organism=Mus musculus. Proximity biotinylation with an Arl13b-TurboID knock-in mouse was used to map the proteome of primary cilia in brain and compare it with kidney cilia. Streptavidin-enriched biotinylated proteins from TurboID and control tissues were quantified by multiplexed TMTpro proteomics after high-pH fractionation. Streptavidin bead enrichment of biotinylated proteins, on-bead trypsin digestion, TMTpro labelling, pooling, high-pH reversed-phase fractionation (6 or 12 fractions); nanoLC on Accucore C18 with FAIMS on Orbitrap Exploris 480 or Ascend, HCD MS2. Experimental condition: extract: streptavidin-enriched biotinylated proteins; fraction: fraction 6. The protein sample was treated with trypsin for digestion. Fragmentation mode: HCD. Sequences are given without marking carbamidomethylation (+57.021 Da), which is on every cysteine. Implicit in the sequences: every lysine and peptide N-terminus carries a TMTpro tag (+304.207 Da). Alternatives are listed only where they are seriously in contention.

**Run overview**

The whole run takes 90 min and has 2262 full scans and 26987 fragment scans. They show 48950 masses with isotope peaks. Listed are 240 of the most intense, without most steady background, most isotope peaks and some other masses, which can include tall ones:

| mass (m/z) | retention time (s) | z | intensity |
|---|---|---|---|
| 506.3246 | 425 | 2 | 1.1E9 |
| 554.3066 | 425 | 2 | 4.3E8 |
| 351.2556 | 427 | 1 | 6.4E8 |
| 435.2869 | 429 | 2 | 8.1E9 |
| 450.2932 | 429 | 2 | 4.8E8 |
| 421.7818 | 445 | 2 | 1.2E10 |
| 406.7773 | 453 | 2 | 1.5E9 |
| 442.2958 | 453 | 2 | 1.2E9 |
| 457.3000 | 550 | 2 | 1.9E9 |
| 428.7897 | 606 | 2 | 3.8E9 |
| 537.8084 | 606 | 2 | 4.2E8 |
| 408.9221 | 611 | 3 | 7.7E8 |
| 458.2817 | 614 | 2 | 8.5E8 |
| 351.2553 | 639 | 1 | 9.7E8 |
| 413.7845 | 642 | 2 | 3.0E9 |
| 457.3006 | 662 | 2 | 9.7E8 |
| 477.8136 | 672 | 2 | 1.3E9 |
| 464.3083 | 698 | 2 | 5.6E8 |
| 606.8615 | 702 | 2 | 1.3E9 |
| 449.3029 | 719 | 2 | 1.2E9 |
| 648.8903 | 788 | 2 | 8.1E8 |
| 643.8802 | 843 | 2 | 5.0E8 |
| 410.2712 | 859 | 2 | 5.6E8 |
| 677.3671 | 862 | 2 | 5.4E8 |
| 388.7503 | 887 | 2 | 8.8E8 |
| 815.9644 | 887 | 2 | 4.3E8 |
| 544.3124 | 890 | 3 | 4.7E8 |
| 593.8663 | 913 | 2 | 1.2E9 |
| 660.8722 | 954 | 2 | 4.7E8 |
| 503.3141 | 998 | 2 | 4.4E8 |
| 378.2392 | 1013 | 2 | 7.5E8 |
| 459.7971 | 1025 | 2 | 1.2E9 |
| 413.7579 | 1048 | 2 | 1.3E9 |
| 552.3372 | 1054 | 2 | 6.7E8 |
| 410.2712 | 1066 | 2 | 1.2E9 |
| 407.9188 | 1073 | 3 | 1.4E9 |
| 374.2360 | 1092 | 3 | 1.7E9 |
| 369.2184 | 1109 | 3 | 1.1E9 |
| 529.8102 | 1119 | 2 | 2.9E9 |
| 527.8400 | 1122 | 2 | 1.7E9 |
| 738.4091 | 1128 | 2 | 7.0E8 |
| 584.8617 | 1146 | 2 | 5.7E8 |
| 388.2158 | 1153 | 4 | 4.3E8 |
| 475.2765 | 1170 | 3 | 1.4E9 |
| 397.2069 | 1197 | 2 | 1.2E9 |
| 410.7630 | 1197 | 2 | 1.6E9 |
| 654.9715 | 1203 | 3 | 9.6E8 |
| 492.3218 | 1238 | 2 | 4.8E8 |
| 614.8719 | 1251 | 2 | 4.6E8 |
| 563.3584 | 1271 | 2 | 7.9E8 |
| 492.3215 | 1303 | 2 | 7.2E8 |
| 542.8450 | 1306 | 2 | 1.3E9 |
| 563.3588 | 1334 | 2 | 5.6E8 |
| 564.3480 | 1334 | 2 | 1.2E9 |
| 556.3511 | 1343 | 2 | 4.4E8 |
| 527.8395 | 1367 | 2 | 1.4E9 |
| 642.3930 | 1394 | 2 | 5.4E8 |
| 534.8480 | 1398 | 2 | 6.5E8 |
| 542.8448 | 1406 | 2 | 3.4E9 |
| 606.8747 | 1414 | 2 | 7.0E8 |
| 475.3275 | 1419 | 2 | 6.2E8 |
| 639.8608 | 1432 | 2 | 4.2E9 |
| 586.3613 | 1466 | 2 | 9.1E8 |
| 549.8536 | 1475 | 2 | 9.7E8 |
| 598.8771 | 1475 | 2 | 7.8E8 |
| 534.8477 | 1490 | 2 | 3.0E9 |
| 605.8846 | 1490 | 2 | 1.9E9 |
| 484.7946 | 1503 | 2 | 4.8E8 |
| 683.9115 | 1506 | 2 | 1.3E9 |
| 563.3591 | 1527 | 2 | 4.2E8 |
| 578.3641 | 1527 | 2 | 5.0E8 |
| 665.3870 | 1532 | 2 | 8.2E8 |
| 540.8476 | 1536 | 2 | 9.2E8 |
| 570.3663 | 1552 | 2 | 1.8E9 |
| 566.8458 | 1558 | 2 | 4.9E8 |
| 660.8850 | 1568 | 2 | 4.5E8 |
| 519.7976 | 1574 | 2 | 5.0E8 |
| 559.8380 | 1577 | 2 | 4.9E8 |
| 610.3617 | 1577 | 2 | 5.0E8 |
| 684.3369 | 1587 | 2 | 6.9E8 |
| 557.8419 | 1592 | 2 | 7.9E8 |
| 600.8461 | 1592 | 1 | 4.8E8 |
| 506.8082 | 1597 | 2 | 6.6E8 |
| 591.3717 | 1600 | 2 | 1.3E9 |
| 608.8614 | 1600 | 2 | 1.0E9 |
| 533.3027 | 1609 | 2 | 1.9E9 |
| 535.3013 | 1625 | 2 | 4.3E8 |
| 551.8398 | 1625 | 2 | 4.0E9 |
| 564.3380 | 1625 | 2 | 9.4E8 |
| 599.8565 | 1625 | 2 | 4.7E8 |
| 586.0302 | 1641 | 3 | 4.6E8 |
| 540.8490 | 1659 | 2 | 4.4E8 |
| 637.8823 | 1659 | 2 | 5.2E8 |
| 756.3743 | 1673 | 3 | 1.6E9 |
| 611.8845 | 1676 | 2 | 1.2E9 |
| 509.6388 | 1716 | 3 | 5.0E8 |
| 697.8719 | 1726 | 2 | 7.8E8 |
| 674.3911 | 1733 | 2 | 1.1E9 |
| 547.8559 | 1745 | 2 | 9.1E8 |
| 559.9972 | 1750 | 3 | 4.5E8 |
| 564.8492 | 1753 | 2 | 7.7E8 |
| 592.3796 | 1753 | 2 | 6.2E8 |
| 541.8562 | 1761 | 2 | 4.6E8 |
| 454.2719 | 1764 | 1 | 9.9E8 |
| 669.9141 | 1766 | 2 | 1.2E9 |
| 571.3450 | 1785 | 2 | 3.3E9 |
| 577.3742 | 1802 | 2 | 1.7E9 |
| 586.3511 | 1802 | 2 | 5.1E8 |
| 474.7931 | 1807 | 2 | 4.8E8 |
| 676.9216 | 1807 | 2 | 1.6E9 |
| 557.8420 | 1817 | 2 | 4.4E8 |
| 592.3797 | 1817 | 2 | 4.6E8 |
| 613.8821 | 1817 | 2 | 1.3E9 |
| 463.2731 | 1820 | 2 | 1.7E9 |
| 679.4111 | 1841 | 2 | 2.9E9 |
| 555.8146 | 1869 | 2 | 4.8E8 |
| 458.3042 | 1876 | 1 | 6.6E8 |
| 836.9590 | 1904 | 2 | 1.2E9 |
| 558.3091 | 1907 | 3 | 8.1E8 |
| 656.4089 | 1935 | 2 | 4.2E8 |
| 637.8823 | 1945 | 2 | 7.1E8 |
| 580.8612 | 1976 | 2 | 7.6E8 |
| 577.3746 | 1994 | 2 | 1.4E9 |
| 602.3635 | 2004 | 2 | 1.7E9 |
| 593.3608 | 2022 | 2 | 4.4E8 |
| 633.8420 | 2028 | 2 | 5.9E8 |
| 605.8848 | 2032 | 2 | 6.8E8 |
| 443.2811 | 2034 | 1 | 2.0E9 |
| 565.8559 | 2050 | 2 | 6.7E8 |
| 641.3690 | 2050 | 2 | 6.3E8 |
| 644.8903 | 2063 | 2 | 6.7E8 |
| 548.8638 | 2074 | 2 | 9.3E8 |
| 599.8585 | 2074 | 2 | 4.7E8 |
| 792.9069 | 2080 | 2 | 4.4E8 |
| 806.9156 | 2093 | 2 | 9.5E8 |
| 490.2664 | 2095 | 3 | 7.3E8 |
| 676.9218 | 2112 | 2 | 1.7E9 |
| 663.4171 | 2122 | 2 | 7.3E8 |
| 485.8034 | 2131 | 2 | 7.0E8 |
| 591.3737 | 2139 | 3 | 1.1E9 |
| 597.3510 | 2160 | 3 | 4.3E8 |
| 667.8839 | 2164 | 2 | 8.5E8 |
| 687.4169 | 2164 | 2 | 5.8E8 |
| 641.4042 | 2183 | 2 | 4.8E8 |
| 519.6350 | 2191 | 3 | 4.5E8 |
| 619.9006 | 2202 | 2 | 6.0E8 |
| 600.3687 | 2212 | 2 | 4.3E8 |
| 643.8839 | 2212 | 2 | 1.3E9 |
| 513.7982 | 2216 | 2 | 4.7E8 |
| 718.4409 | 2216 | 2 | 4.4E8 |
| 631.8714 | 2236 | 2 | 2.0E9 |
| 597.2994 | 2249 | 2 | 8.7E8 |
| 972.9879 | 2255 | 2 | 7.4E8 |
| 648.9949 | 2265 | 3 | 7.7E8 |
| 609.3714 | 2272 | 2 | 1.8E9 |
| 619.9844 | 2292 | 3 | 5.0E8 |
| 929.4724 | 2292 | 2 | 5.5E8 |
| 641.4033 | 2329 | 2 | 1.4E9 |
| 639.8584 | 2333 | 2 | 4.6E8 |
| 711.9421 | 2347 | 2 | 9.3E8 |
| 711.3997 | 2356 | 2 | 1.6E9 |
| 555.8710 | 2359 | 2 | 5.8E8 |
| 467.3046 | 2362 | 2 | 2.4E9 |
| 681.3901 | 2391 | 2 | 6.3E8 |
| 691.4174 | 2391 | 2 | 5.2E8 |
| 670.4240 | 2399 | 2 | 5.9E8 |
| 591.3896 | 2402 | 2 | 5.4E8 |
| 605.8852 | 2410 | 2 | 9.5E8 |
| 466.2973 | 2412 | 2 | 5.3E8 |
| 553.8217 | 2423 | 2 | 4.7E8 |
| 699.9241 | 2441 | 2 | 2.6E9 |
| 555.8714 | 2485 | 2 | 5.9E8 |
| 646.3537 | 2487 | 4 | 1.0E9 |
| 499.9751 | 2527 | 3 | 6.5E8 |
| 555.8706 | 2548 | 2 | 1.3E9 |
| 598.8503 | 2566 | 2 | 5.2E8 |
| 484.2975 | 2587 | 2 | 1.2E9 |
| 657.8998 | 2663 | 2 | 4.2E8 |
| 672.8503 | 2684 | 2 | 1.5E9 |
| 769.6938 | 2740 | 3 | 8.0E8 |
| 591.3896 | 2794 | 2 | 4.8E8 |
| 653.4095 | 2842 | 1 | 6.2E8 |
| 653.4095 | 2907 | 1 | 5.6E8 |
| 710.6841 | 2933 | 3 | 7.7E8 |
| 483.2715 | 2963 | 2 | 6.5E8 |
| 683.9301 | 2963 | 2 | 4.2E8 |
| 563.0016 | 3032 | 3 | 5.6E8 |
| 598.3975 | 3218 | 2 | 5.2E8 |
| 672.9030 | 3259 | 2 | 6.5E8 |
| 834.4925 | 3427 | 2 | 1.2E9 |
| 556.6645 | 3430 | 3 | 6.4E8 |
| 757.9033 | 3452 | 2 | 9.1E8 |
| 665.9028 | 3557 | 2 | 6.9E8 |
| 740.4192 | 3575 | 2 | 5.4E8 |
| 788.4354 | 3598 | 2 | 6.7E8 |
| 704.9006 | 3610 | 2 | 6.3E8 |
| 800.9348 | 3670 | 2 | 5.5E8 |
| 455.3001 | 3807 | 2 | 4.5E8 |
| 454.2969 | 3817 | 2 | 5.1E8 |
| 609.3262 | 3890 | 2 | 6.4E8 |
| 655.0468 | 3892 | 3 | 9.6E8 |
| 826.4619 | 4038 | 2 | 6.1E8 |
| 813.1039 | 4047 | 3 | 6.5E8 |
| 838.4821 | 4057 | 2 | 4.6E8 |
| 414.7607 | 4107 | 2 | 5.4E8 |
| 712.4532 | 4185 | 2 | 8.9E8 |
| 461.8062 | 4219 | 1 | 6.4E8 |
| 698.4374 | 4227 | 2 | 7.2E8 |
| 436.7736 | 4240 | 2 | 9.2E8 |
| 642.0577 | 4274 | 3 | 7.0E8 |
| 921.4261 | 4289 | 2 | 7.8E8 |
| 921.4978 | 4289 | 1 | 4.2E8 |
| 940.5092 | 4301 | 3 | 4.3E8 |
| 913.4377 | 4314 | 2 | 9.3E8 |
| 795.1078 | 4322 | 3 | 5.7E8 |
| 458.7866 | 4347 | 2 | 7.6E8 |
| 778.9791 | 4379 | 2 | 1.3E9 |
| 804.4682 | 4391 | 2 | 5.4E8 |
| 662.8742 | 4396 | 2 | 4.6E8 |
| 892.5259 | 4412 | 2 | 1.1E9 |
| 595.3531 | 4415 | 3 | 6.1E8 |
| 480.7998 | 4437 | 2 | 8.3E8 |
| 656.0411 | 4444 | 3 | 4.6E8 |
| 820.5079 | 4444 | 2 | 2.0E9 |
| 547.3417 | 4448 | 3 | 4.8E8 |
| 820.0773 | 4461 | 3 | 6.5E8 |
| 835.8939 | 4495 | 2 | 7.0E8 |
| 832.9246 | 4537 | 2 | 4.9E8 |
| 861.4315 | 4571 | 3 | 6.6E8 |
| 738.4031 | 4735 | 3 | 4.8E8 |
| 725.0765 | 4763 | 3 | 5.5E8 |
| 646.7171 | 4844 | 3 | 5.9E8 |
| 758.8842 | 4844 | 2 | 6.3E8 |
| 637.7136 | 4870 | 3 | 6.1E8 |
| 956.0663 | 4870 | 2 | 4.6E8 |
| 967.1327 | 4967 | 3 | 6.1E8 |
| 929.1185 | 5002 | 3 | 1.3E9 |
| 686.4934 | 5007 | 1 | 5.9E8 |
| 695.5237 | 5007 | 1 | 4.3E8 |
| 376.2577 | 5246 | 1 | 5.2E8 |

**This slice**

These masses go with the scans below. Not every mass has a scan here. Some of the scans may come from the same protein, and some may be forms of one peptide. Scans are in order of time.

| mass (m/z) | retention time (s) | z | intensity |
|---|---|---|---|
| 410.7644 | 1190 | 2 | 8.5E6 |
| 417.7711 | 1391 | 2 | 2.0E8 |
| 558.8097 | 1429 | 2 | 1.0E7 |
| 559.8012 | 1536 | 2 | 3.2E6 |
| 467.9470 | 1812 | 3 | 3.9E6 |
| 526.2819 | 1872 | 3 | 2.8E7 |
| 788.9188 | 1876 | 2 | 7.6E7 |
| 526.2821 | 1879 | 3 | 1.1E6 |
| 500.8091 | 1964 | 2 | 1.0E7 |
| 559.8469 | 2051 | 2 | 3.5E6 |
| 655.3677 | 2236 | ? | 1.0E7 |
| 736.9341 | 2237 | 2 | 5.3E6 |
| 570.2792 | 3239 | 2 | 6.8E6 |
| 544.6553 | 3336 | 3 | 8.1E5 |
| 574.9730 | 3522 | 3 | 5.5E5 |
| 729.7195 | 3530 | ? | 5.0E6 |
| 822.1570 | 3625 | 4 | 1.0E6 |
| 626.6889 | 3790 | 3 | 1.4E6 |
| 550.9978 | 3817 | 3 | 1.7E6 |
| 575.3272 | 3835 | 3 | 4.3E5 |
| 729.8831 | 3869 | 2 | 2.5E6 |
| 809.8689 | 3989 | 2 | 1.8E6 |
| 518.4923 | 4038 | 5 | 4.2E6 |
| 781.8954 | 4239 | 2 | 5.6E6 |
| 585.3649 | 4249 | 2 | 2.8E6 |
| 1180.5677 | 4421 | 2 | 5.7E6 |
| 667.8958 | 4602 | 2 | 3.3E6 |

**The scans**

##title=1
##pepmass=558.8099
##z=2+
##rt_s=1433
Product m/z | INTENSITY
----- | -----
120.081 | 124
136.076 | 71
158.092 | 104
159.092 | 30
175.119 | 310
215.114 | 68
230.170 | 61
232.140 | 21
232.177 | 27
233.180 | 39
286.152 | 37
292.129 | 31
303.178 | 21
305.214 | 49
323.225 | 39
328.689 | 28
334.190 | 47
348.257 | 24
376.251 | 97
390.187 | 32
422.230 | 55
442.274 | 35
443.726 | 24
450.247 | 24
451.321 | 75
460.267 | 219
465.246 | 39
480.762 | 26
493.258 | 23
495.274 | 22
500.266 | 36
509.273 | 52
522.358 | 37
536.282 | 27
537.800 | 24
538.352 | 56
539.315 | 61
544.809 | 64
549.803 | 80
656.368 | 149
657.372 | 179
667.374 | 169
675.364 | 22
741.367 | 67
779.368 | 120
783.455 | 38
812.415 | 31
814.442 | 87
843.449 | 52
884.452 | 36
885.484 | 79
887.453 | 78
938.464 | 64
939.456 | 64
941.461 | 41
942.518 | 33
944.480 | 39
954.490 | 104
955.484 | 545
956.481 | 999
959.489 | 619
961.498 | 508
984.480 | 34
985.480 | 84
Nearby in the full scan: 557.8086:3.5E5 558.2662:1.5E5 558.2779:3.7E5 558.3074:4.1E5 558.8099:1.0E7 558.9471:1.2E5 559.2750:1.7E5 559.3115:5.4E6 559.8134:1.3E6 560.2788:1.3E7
Possible identities: {"AYQFAGR": 0.99}
Source protein: ER membrane protein complex subunit 2 (Emc2, Q9CRD2)
Fragment ions:
m/z 120.081: Imm-F
m/z 136.076: Imm-Y
m/z 158.092: y1-NH3
m/z 175.119: y1
m/z 215.114: y2-NH3
m/z 232.140: y2
m/z 286.152: y3-NH3
m/z 303.178: y3
m/z 305.214: intact tag
m/z 348.257: a1
m/z 376.251: b1
m/z 450.247: y4
m/z 539.315: b2
m/z 549.803: precursor-H2O++
m/z 667.374: b3
m/z 741.367: y6
m/z 814.442: b4
m/z 885.484: b5

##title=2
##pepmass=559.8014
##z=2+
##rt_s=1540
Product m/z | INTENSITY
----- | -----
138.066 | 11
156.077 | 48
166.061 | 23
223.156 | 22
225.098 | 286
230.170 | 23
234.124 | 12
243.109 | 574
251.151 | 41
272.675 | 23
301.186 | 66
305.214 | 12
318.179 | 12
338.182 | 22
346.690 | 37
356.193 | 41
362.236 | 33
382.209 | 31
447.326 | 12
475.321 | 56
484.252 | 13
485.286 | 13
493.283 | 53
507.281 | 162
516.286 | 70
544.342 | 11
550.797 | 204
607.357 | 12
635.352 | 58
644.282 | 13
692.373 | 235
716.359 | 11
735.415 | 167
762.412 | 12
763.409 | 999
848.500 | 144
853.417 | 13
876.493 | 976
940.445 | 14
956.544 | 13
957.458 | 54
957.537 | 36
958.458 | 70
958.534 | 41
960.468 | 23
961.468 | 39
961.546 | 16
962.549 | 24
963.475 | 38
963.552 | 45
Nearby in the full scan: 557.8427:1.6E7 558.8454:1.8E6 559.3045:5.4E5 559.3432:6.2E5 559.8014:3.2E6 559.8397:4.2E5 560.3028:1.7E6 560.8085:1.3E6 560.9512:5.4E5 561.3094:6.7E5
Possible identities: {"GLCGAIHS": 0.99}
Source protein: ATP synthase F(1) complex subunit gamma, mitochondrial (Atp5f1c, Q91VR2)
Fragment ions:
m/z 223.156: int. IH-CO
m/z 225.098: y2-H2O
m/z 243.109: y2
m/z 251.151: int. IH
m/z 305.214: intact tag
m/z 338.182: y3-H2O
m/z 356.193: y3
m/z 362.236: b1
m/z 447.326: a2
m/z 475.321: b2
m/z 484.252: y5
m/z 507.281: b7++
m/z 550.797: precursor-H2O++
m/z 607.357: a3
m/z 635.352: b3
m/z 644.282: y6
m/z 692.373: b4
m/z 735.415: a5
m/z 763.409: b5
m/z 848.500: a6
m/z 876.493: b6

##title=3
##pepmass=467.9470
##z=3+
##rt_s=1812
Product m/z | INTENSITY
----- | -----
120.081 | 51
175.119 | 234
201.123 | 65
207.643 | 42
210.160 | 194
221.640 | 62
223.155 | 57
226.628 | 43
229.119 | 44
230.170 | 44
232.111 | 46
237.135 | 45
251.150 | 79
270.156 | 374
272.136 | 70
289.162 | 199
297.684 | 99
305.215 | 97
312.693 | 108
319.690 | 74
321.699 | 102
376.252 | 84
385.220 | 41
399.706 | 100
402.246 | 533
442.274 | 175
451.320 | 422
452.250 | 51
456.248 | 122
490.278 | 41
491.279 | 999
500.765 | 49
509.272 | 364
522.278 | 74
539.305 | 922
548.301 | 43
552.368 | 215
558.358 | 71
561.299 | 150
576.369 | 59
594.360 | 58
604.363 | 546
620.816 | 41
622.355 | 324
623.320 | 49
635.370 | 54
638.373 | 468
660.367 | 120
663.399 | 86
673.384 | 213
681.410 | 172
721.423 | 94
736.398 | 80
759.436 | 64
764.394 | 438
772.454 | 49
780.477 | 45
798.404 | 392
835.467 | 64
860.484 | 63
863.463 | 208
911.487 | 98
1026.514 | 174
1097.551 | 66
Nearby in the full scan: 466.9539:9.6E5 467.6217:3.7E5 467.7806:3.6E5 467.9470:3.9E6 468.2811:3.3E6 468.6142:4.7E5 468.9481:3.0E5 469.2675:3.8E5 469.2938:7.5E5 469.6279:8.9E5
Possible identities: {"M[Oxidation]GLVETK": 0.99}
Source protein: Methylglutaconyl-CoA hydratase, mitochondrial (Auh, Q9JLZ3)
Fragment ions:
m/z 305.215: intact tag
m/z 451.320: y1
m/z 452.250: b1
m/z 509.272: b2
m/z 552.368: y2
m/z 558.358: b3-CH4SO
m/z 594.360: a3
m/z 622.355: b3
m/z 663.399: y3-H2O
m/z 681.410: y3
m/z 721.423: b4
m/z 780.477: y4

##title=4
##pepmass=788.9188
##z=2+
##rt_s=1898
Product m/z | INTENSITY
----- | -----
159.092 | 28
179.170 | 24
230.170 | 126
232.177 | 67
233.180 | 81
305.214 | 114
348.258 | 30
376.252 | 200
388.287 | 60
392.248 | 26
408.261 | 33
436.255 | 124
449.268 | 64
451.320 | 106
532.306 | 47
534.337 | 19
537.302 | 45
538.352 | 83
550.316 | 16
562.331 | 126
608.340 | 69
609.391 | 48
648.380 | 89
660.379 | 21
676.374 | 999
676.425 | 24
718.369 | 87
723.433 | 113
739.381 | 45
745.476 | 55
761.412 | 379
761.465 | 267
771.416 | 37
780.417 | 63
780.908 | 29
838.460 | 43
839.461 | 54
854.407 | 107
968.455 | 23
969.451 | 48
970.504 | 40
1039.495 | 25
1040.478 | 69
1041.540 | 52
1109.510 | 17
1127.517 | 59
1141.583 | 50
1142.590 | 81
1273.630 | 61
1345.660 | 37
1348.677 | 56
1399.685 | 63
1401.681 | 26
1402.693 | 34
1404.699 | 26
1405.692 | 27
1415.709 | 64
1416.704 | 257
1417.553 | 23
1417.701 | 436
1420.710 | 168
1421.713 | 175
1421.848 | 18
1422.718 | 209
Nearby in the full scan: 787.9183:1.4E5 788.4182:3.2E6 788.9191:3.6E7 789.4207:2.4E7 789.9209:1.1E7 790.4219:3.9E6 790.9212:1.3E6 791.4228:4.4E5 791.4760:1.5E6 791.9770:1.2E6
Possible identities: {"MTAMDNASK": 0.99}
Source protein: ATP synthase F(1) complex subunit gamma, mitochondrial (Atp5f1c, Q91VR2)
Fragment ions:
m/z 305.214: intact tag
m/z 408.261: a1
m/z 436.255: b1
m/z 451.320: y1
m/z 537.302: b2
m/z 538.352: y2
m/z 608.340: b3
m/z 609.391: y3
m/z 723.433: y4
m/z 739.381: b4
m/z 838.460: y5
m/z 854.407: b5
m/z 968.455: b6
m/z 1039.495: b7
m/z 1141.583: y8

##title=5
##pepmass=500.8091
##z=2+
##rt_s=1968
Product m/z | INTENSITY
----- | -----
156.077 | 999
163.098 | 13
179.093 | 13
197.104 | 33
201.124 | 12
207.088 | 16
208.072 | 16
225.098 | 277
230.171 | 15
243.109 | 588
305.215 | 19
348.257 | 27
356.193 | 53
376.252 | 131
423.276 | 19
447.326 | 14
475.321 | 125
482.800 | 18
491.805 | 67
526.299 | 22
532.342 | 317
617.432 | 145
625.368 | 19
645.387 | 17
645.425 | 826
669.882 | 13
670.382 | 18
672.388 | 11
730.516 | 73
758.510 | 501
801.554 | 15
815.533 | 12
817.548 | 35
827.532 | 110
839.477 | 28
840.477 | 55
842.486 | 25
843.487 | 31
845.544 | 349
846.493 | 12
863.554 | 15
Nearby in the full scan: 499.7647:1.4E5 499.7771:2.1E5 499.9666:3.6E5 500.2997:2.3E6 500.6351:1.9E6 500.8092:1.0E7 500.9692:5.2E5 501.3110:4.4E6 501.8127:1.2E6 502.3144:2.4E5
Possible identities: {"AVGLISH": 0.99}
Source protein: Methylglutaconyl-CoA hydratase, mitochondrial (Auh, Q9JLZ3)
Fragment ions:
m/z 156.077: y1
m/z 201.124: int. IS
m/z 225.098: y2-H2O
m/z 243.109: y2
m/z 305.215: intact tag
m/z 348.257: a1
m/z 356.193: y3
m/z 376.252: b1
m/z 447.326: a2
m/z 475.321: b2
m/z 491.805: precursor-H2O++
m/z 526.299: y5
m/z 532.342: b3
m/z 617.432: a4
m/z 625.368: y6
m/z 645.425: b4
m/z 730.516: a5
m/z 758.510: b5
m/z 817.548: a6
m/z 827.532: b6-H2O
m/z 845.544: b6

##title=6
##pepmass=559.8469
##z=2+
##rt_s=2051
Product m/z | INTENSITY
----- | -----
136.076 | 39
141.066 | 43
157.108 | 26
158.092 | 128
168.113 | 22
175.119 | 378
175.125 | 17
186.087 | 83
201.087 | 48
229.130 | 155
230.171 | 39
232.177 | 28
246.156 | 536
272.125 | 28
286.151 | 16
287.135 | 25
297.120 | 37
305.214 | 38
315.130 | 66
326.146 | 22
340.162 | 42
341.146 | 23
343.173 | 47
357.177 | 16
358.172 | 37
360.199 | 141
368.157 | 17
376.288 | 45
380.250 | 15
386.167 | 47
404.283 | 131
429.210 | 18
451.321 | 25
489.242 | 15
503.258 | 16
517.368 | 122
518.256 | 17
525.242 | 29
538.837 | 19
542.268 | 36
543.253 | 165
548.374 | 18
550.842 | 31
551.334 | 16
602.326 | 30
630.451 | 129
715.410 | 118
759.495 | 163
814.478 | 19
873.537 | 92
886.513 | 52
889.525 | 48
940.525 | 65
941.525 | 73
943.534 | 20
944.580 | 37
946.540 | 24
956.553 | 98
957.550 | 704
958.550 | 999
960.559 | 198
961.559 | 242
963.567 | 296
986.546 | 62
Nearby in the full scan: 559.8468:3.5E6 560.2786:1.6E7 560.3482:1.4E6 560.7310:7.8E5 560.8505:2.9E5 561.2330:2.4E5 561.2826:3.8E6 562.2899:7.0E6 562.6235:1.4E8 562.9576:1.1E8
Possible identities: {"VLLENAR": 0.99}
Source protein: F-box only protein 41 (Fbxo41, Q6NS60)
Fragment ions:
m/z 157.108: y1-H2O
m/z 158.092: y1-NH3
m/z 175.119: y1
m/z 229.130: y2-NH3
m/z 246.156: y2
m/z 297.120: int. ENA-H2O
m/z 305.214: intact tag
m/z 315.130: int. ENA
m/z 343.173: y3-NH3
m/z 357.177: int. LEN
m/z 360.199: y3
m/z 376.288: a1
m/z 404.283: b1
m/z 489.242: y4
m/z 517.368: b2
m/z 550.842: precursor-H2O++
m/z 551.334: precursor-NH3++
m/z 602.326: y5
m/z 630.451: b3
m/z 715.410: y6
m/z 759.495: b4
m/z 873.537: b5
m/z 944.580: b6

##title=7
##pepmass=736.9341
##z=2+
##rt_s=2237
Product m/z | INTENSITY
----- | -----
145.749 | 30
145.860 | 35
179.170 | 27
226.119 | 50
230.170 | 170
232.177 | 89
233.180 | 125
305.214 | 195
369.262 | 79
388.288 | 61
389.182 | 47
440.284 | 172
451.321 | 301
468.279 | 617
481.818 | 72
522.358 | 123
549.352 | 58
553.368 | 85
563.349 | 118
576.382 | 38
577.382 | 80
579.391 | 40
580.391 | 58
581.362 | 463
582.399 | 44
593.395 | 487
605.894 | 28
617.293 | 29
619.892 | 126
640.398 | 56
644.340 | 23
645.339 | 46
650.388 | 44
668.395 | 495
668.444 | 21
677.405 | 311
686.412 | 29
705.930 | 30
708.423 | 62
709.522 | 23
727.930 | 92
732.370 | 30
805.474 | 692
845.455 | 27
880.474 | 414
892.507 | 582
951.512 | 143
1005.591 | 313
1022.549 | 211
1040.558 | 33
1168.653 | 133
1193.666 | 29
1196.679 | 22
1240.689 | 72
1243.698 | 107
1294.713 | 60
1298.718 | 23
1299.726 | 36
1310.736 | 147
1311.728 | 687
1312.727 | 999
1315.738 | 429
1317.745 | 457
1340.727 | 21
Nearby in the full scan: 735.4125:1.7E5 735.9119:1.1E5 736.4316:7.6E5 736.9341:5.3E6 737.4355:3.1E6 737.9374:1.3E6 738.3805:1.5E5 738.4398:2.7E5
Possible identities: {"YISPDAAK": 0.99}
Source protein: A-kinase anchor protein 10, mitochondrial (Akap10, O88845)
Fragment ions:
m/z 305.214: intact tag
m/z 440.284: a1
m/z 451.321: y1
m/z 468.279: b1
m/z 522.358: y2
m/z 553.368: a2
m/z 563.349: b2-H2O
m/z 581.362: b2
m/z 593.395: y3
m/z 640.398: a3
m/z 650.388: b3-H2O
m/z 668.395: b3
m/z 708.423: y4
m/z 727.930: precursor-H2O++
m/z 805.474: y5
m/z 880.474: b5
m/z 892.507: y6
m/z 951.512: b6
m/z 1005.591: y7
m/z 1022.549: b7

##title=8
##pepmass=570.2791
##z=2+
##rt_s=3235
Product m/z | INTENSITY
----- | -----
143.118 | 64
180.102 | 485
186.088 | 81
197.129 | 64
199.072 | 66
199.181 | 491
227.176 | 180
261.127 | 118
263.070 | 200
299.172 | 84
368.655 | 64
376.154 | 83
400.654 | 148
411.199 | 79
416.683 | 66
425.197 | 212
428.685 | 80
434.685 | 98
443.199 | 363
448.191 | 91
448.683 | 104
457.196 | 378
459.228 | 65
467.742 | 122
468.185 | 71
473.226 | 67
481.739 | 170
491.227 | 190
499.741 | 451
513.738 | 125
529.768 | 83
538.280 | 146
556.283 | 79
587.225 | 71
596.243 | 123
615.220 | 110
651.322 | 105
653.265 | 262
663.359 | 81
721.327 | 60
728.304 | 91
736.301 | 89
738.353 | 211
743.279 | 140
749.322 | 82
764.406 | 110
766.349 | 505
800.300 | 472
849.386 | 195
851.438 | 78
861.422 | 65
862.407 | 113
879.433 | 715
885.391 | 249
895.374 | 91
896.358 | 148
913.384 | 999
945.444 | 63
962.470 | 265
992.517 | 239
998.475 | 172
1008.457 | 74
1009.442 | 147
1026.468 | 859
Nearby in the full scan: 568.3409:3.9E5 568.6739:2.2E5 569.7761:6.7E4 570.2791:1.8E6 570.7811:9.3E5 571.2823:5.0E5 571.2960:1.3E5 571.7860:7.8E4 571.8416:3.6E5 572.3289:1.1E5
Possible identities: none found

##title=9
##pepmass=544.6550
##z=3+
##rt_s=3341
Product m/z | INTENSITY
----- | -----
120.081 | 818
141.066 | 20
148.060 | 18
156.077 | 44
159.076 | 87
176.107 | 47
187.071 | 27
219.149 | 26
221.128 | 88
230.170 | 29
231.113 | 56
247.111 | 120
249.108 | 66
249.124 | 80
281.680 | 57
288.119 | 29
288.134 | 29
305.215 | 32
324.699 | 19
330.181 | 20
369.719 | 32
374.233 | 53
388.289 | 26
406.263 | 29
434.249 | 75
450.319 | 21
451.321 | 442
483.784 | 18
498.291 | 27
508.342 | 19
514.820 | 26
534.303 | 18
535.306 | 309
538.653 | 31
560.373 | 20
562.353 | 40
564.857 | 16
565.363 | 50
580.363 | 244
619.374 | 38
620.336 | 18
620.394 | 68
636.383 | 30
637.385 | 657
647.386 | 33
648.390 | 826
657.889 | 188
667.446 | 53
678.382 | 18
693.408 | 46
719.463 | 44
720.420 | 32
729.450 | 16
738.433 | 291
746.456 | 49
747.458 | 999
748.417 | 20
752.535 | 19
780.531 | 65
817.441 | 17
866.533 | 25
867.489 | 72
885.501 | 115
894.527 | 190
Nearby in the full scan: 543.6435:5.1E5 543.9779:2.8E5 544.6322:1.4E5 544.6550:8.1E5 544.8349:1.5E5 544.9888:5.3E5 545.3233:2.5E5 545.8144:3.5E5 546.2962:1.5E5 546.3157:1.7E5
Possible identities: {"TEIVFTGEK": 0.99}
Source protein: Vigilin (Hdlbp, Q8VDJ3)
Fragment ions:
m/z 120.081: Imm-F
m/z 141.066: int. TG-H2O
m/z 159.076: int. TG
m/z 187.071: int. GE
m/z 221.128: int. FT-CO
m/z 231.113: int. FT-H2O
m/z 249.124: int. FT
m/z 281.680: y2-H2O++
m/z 288.119: int. TGE
m/z 305.215: intact tag
m/z 369.719: y4++
m/z 406.263: b1
m/z 434.249: y5-H2O++
m/z 451.321: y1
m/z 483.784: y6-H2O++
m/z 535.306: b2
m/z 538.653: precursor-H2O+++
m/z 562.353: y2-H2O
m/z 580.363: y2
m/z 619.374: y3-H2O
m/z 620.394: a3
m/z 637.385: y3
m/z 648.390: b3
m/z 719.463: a4
m/z 720.420: y4-H2O
m/z 729.450: b4-H2O
m/z 738.433: y4
m/z 747.458: b4
m/z 866.533: a5
m/z 867.489: y5-H2O
m/z 885.501: y5
m/z 894.527: b5

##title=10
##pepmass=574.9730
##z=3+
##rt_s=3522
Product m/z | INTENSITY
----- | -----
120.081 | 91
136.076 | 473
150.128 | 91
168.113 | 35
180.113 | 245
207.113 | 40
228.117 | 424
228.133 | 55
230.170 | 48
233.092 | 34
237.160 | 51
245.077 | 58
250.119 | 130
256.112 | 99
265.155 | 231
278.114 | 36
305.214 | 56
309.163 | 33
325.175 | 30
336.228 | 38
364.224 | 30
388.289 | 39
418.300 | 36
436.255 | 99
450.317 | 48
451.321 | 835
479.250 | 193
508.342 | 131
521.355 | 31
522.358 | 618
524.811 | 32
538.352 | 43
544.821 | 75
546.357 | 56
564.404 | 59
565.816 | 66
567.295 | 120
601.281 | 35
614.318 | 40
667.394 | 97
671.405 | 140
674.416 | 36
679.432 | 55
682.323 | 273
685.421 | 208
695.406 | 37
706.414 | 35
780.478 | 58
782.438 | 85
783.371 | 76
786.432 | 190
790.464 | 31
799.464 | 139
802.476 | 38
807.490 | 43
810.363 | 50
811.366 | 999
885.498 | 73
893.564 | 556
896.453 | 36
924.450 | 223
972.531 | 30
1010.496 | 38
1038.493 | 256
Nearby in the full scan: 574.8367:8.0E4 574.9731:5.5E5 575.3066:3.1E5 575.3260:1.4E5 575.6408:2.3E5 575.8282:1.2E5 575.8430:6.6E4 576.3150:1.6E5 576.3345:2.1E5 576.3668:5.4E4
Possible identities: {"MMDEINYAK": 0.99}
Source protein: Stromal interaction molecule 2 (Stim2, P83093)
Fragment ions:
m/z 136.076: Imm-Y
m/z 228.133: int. IN
m/z 245.077: int. DE
m/z 250.119: int. NY-CO
m/z 278.114: int. NY
m/z 305.214: intact tag
m/z 436.255: b1
m/z 451.321: y1
m/z 522.358: y2
m/z 567.295: b2
m/z 682.323: b3
m/z 685.421: y3
m/z 782.438: y4-NH3
m/z 783.371: a4
m/z 799.464: y4
m/z 811.366: b4
m/z 896.453: a5
m/z 924.450: b5
m/z 1010.496: a6
m/z 1038.493: b6

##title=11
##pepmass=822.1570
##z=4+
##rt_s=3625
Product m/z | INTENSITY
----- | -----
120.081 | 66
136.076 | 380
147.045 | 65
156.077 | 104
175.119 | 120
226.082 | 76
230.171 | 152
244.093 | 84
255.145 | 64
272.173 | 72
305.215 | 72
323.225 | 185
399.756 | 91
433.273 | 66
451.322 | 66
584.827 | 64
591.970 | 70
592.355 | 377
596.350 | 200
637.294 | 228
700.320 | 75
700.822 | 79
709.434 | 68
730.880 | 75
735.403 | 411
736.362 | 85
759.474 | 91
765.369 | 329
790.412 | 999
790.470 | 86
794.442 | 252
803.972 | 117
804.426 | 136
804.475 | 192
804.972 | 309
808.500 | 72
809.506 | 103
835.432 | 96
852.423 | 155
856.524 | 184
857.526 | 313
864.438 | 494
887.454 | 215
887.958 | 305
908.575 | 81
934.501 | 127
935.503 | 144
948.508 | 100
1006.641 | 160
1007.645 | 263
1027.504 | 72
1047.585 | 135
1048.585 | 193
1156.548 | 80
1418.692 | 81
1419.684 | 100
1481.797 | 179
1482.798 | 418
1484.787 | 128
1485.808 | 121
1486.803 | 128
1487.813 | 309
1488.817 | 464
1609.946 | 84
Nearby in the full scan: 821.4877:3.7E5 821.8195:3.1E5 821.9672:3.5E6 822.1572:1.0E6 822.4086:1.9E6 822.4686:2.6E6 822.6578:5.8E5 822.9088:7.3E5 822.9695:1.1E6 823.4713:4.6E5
Possible identities: not identified

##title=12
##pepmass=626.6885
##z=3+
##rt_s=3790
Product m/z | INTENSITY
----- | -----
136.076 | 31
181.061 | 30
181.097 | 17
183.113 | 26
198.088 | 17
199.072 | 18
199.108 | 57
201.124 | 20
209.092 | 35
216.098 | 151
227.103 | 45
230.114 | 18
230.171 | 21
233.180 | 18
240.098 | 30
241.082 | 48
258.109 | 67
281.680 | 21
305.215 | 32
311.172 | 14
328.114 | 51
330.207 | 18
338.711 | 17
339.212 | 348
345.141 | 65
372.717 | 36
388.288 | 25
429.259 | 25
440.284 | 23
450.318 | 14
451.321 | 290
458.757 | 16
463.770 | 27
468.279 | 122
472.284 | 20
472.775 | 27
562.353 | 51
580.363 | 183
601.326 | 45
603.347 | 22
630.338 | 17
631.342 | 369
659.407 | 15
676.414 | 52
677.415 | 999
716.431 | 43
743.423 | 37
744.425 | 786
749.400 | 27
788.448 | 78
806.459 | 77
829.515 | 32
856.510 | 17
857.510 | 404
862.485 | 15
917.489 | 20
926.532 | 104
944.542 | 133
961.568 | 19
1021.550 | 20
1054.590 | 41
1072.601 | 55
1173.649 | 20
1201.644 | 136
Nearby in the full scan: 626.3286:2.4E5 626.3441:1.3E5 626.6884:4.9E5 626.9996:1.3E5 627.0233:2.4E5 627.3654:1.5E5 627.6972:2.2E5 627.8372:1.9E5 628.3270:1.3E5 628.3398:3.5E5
Possible identities: {"YYLLSQEPEK": 0.99}
Source protein: WD repeat domain 17 (Wdr17, E9Q271)
Fragment ions:
m/z 136.076: Imm-Y
m/z 183.113: int. LS-H2O
m/z 198.088: int. SQ-H2O
m/z 199.108: int. EP-CO
m/z 201.124: int. LS
m/z 209.092: int. EP-H2O
m/z 216.098: int. SQ
m/z 227.103: int. EP
m/z 230.114: int. QE-CO
m/z 240.098: int. QE-H2O
m/z 258.109: int. QE
m/z 281.680: y2-H2O++
m/z 305.215: intact tag
m/z 330.207: y3-H2O++
m/z 339.212: y3++
m/z 345.141: int. SQE
m/z 440.284: a1
m/z 451.321: y1
m/z 458.757: y5-H2O++
m/z 468.279: b1
m/z 562.353: y2-H2O
m/z 580.363: y2
m/z 603.347: a2
m/z 631.342: b2
m/z 659.407: y3-H2O
m/z 677.415: y3
m/z 716.431: a3
m/z 744.425: b3
m/z 788.448: y4-H2O
m/z 806.459: y4
m/z 829.515: a4
m/z 857.510: b4
m/z 917.489: y5-NH3
m/z 926.532: b5-H2O
m/z 944.542: b5
m/z 1021.550: y6
m/z 1054.590: b6-H2O
m/z 1072.601: b6
m/z 1173.649: a7
m/z 1201.644: b7

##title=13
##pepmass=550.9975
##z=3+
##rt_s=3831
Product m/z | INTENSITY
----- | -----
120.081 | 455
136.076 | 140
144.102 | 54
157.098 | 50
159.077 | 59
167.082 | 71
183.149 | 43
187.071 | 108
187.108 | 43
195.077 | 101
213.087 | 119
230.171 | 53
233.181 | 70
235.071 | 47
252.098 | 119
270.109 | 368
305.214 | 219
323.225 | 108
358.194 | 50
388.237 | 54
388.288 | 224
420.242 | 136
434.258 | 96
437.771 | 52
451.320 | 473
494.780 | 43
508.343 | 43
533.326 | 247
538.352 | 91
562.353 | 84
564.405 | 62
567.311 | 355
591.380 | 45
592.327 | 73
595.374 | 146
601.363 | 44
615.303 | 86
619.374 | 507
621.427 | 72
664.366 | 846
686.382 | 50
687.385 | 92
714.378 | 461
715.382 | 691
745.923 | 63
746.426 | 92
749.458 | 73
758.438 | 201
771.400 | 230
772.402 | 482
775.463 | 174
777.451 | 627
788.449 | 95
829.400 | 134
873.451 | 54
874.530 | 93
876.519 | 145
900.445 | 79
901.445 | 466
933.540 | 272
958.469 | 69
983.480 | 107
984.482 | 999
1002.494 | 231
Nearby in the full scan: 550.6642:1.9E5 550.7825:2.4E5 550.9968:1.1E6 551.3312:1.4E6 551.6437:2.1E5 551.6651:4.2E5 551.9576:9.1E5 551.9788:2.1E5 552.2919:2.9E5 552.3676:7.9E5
Possible identities: {"EVMIVGVGE[Dehydrated]K": 0.90}
Source protein: ATP synthase F(1) complex subunit gamma, mitochondrial (Atp5f1c, Q91VR2)
Fragment ions:
m/z 305.214: intact tag
m/z 388.237: y5++
m/z 434.258: b1
m/z 437.771: y6++
m/z 451.320: y1
m/z 533.326: b2
m/z 562.353: y2
m/z 601.363: y3-H2O
m/z 619.374: y3
m/z 664.366: b3
m/z 749.458: a4
m/z 758.438: y5-NH3
m/z 775.463: y5
m/z 777.451: b4
m/z 874.530: y6
m/z 876.519: b5
m/z 933.540: b6

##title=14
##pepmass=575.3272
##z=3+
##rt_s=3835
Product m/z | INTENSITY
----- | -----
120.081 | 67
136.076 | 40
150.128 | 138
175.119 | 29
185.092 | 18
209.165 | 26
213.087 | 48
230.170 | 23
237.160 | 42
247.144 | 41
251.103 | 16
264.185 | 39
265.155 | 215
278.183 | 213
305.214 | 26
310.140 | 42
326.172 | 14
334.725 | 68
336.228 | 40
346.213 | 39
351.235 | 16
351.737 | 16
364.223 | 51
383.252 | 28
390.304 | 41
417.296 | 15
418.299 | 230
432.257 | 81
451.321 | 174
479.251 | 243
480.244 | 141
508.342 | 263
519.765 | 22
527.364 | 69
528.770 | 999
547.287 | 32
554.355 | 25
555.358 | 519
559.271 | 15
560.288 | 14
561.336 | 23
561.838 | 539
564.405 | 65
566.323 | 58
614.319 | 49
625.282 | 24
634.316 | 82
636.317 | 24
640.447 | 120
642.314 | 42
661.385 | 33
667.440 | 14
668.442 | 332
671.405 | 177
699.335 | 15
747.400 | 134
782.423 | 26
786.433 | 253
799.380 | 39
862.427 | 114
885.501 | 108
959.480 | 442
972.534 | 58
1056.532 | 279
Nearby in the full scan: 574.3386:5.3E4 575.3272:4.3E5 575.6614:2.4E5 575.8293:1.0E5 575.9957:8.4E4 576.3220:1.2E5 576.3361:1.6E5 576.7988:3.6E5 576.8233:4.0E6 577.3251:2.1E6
Possible identities: {"LHLPPDLSDTVGR": 0.99}
Source protein: Elongator complex protein 4 (Elp4, Q9ER73)
Fragment ions:
m/z 175.119: y1
m/z 185.092: int. PD-CO
m/z 213.087: int. PD
m/z 278.183: b2++
m/z 305.214: intact tag
m/z 310.140: int. PPD
m/z 326.172: int. PDL
m/z 334.725: b3++
m/z 383.252: b4++
m/z 390.304: a1
m/z 418.299: b1
m/z 432.257: y4
m/z 480.244: y9++
m/z 519.765: y10-H2O++
m/z 527.364: a2
m/z 528.770: y10++
m/z 547.287: y5
m/z 555.358: b2
m/z 625.282: int. PPDLSD
m/z 634.316: y6
m/z 640.447: a3
m/z 668.442: b3
m/z 747.400: y7
m/z 862.427: y8
m/z 959.480: y9
m/z 1056.532: y10

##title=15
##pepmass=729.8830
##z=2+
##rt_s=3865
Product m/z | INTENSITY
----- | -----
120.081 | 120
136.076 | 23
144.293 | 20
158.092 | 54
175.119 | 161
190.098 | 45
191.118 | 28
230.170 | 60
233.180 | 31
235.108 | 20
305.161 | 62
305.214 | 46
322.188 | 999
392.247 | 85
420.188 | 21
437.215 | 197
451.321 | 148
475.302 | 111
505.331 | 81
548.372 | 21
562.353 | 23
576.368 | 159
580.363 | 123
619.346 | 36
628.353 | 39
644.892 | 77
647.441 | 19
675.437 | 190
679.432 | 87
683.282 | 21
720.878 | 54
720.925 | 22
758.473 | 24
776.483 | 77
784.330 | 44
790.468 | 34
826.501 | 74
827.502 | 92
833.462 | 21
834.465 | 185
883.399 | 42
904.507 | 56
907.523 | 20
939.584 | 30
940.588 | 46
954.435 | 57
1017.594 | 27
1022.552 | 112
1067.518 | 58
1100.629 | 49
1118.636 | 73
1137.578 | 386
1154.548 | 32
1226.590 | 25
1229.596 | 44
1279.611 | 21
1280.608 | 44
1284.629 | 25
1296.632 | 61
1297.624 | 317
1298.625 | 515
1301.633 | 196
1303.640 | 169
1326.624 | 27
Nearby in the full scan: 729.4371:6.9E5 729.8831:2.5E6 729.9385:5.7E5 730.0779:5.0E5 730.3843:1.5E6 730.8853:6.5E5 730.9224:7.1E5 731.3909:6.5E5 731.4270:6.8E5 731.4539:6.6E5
Possible identities: {"SLAVTMDDFR": 0.99}
Source protein: Transitional endoplasmic reticulum ATPase (Vcp, Q01853)
Fragment ions:
m/z 120.081: Imm-F
m/z 158.092: y1-NH3
m/z 175.119: y1
m/z 305.161: y2-NH3
m/z 305.214: intact tag
m/z 322.188: y2
m/z 392.247: b1
m/z 420.188: y3-NH3
m/z 437.215: y3
m/z 505.331: b2
m/z 548.372: a3
m/z 576.368: b3
m/z 647.441: a4
m/z 675.437: b4
m/z 683.282: y5
m/z 720.878: precursor-H2O++
m/z 758.473: b5-H2O
m/z 776.483: b5
m/z 784.330: y6
m/z 883.399: y7
m/z 907.523: b6
m/z 954.435: y8
m/z 1022.552: b7
m/z 1067.518: y9
m/z 1137.578: b8

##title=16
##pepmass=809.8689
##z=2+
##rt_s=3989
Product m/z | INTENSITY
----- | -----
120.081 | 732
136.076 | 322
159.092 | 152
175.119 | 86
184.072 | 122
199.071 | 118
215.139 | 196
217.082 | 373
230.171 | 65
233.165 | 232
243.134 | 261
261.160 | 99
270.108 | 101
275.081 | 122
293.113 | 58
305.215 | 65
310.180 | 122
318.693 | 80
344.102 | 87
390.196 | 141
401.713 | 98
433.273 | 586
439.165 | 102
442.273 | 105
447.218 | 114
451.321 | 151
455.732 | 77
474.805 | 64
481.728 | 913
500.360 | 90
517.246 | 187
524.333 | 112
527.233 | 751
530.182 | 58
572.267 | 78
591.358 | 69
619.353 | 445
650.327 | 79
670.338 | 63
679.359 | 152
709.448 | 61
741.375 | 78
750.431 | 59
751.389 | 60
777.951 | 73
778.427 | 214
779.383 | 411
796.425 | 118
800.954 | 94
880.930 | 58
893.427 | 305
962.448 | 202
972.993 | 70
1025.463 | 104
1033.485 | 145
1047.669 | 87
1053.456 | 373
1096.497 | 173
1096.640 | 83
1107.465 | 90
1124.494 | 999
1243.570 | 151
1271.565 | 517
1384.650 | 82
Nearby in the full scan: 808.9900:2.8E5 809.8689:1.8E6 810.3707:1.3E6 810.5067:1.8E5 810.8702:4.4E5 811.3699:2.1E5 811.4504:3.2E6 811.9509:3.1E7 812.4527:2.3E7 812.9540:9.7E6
Possible identities: {"QWCNCAFLES": 0.99}
Source protein: Ras-related protein Rap-1A (Rap1a, P62835)
Fragment ions:
m/z 120.081: Imm-F
m/z 159.092: Imm-W
m/z 215.139: int. LE-CO
m/z 217.082: y2-H2O
m/z 233.165: int. FL-CO
m/z 243.134: int. LE
m/z 261.160: int. FL
m/z 275.081: int. CN
m/z 305.215: intact tag
m/z 433.273: b1
m/z 591.358: a2
m/z 619.353: b2
m/z 751.389: a3
m/z 779.383: b3
m/z 893.427: b4
m/z 1025.463: a5
m/z 1053.456: b5
m/z 1096.497: a6
m/z 1107.465: b6-NH3
m/z 1124.494: b6
m/z 1243.570: a7
m/z 1271.565: b7
m/z 1384.650: b8

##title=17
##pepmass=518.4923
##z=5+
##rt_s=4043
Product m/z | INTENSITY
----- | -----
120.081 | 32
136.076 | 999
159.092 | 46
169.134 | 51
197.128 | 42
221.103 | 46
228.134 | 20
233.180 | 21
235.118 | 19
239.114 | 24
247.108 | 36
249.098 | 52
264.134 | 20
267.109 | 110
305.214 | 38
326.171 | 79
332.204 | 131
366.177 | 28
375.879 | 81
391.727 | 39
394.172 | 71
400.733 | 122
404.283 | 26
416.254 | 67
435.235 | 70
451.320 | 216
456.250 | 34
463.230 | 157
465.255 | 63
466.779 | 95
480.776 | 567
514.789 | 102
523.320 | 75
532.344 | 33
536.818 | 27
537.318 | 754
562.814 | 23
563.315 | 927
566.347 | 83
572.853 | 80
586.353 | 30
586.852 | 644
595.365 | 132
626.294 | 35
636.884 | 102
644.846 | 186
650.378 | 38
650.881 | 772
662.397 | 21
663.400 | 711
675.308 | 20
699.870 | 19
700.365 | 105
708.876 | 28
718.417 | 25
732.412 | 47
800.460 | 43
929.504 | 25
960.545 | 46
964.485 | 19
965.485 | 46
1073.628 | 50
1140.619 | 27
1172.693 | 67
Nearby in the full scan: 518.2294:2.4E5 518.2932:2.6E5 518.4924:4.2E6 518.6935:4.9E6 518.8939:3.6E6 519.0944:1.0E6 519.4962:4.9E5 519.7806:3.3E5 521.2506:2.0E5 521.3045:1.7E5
Possible identities: {"RELQELVQYPVEHPDK": 0.99}
Source protein: Transitional endoplasmic reticulum ATPase (Vcp, Q01853)
Fragment ions:
m/z 136.076: Imm-Y
m/z 169.134: int. PV-CO
m/z 197.128: int. PV
m/z 228.134: int. VQ
m/z 235.118: int. HP
m/z 239.114: int. EH-CO
m/z 249.098: int. EH-H2O
m/z 267.109: int. EH
m/z 305.214: intact tag
m/z 326.171: int. PVE
m/z 332.204: y3++
m/z 366.177: int. VEH
m/z 375.879: y7+++
m/z 391.727: y4-H2O++
m/z 400.733: y4++
m/z 416.254: b4++
m/z 451.320: y1
m/z 456.250: y5-H2O++
m/z 463.230: int. PVEH
m/z 465.255: y5++
m/z 480.776: b5++
m/z 514.789: y6++
m/z 537.318: b6++
m/z 563.315: y7++
m/z 566.347: y2
m/z 586.852: b7++
m/z 644.846: y8++
m/z 650.881: b8++
m/z 663.400: y3
m/z 675.308: int. PVEHPD
m/z 699.870: y9-H2O++
m/z 700.365: y9-NH3++
m/z 708.876: y9++
m/z 732.412: b9++
m/z 800.460: y4
m/z 929.504: y5
m/z 960.545: b5
m/z 1073.628: b6
m/z 1172.693: b7

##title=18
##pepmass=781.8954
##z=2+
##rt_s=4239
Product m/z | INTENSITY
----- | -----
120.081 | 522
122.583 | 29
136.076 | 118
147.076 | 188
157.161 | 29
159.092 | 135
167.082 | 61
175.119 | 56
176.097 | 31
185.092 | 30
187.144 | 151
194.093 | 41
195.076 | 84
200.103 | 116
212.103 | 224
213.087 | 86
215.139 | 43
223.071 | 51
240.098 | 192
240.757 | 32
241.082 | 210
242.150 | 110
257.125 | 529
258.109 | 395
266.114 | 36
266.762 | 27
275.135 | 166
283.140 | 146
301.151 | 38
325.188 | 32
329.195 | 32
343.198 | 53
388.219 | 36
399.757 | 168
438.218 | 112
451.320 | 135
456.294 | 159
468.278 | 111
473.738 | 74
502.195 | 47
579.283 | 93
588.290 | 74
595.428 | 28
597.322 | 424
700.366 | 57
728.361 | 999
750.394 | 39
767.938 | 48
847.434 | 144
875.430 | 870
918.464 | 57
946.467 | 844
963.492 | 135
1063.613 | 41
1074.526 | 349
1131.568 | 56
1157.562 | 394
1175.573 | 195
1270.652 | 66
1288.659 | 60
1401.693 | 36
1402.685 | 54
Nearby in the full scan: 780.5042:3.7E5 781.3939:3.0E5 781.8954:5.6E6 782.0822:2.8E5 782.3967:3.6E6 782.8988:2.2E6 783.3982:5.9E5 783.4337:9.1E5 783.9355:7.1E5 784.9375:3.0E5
Possible identities: {"YEMFAQTLQQ": 0.99}
Source protein: Transitional endoplasmic reticulum ATPase (Vcp, Q01853)
Fragment ions:
m/z 120.081: Imm-F
m/z 136.076: Imm-Y
m/z 147.076: y1
m/z 187.144: int. TL-CO
m/z 200.103: int. AQ
m/z 215.139: int. TL
m/z 242.150: int. LQ
m/z 257.125: y2-H2O
m/z 258.109: y2-NH3
m/z 275.135: y2
m/z 283.140: int. AQT-H2O
m/z 301.151: int. AQT
m/z 325.188: int. QTL-H2O
m/z 343.198: int. QTL
m/z 388.219: y3
m/z 468.278: b1
m/z 597.322: b2
m/z 700.366: a3
m/z 728.361: b3
m/z 847.434: a4
m/z 875.430: b4
m/z 946.467: b5
m/z 1074.526: b6
m/z 1157.562: b7-H2O
m/z 1175.573: b7
m/z 1270.652: b8-H2O
m/z 1288.659: b8

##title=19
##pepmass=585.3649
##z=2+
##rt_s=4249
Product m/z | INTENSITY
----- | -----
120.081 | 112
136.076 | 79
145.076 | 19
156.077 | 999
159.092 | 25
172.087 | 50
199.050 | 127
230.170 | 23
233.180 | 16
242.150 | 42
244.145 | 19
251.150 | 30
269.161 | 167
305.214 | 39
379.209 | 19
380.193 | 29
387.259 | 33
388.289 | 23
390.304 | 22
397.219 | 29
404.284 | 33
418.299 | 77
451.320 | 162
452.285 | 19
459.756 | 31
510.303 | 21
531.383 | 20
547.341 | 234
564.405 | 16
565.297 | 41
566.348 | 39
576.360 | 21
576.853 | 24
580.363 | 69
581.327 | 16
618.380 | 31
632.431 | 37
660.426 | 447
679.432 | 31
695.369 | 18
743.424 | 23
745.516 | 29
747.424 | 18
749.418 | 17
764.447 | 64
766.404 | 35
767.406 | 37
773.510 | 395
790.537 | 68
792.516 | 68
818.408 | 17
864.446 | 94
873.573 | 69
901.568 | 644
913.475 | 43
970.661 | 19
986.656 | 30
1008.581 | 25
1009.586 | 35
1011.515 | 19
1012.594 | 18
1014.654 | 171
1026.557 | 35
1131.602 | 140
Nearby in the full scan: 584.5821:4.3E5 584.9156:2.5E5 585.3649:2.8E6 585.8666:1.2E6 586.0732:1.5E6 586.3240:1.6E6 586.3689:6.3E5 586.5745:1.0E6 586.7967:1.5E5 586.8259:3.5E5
Possible identities: {"LEILQIH": 0.99}
Source protein: Transitional endoplasmic reticulum ATPase (Vcp, Q01853)
Fragment ions:
m/z 156.077: y1
m/z 242.150: int. LQ
m/z 251.150: y2-H2O
m/z 269.161: y2
m/z 305.214: intact tag
m/z 379.209: y3-H2O
m/z 380.193: y3-NH3
m/z 390.304: a1
m/z 397.219: y3
m/z 418.299: b1
m/z 510.303: y4
m/z 547.341: b2
m/z 576.360: precursor-H2O++
m/z 576.853: precursor-NH3++
m/z 632.431: a3
m/z 660.426: b3
m/z 745.516: a4
m/z 773.510: b4
m/z 873.573: a5
m/z 901.568: b5
m/z 986.656: a6
m/z 1014.654: b6

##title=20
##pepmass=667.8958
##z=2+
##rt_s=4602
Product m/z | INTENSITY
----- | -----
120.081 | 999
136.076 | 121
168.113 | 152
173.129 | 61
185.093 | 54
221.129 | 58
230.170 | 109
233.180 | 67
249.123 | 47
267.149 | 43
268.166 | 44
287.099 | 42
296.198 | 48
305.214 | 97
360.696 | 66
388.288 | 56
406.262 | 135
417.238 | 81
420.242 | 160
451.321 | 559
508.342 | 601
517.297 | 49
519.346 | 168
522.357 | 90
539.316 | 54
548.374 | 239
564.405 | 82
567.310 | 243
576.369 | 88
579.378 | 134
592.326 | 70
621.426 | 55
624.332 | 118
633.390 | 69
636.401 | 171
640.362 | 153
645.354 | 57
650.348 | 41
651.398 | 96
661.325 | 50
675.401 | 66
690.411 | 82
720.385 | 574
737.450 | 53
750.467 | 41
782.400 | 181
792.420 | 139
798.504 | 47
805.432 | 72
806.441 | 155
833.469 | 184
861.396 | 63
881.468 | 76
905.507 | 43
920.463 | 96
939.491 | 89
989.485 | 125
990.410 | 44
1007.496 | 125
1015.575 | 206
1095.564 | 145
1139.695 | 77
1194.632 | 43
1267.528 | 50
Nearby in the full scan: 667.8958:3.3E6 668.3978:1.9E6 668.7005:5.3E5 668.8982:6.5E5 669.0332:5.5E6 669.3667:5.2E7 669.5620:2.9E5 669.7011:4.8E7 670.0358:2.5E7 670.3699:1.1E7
Possible identities: not identified

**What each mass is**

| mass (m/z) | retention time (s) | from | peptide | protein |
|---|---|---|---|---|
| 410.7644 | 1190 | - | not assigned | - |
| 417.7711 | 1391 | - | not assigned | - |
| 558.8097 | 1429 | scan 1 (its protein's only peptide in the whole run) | AYQFAGR | Emc2 (rests on one peptide) |
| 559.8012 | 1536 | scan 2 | GLCGAIHS | Atp5f1c |
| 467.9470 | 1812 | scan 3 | M[Oxidation]GLVETK | Auh |
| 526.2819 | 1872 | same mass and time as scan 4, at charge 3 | MTAMDNASK | Atp5f1c |
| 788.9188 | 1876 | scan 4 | MTAMDNASK | Atp5f1c |
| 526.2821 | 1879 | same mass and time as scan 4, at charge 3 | MTAMDNASK | Atp5f1c |
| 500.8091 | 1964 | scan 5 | AVGLISH | Auh |
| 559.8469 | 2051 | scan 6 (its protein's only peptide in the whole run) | VLLENAR | Fbxo41 (rests on one peptide) |
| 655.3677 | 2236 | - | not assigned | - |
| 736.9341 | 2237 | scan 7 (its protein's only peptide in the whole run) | YISPDAAK | Akap10 (rests on one peptide) |
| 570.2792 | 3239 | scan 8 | not assigned | - |
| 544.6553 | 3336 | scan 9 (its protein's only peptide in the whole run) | TEIVFTGEK | Hdlbp (rests on one peptide) |
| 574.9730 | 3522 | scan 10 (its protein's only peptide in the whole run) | MMDEINYAK | Stim2 (rests on one peptide) |
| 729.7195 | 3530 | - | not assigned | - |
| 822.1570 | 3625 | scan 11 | not assigned | - |
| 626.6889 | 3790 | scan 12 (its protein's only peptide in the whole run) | YYLLSQEPEK | Wdr17 (rests on one peptide) |
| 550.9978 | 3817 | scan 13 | EVMIVGVGE[Dehydrated]K | Atp5f1c |
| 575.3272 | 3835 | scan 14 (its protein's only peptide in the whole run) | LHLPPDLSDTVGR | Elp4 (rests on one peptide) |
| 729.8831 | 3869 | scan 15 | SLAVTMDDFR | Vcp |
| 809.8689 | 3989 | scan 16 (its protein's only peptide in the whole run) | QWCNCAFLES | Rap1a (rests on one peptide) |
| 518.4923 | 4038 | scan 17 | RELQELVQYPVEHPDK | Vcp |
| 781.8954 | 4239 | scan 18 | YEMFAQTLQQ | Vcp |
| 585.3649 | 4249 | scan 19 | LEILQIH | Vcp |
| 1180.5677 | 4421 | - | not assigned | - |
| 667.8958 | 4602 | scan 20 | not assigned | - |

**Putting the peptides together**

- Scans 2, 4 and 13: 3 peptides of ATP synthase F(1) complex subunit gamma, mitochondrial (Atp5f1c, Q91VR2). These scans cover residues 101-108, 127-136 and 254-262 of its 298 residues.
- Scans 3 and 5: 2 peptides of Methylglutaconyl-CoA hydratase, mitochondrial (Auh, Q9JLZ3). These scans cover residues 180-186 and 225-231 of its 314 residues.
- Scans 15, 17, 18 and 19: 4 peptides of Transitional endoplasmic reticulum ATPase (Vcp, Q01853). These scans cover residues 378-384, 444-453, 487-502 and 755-764 of its 806 residues.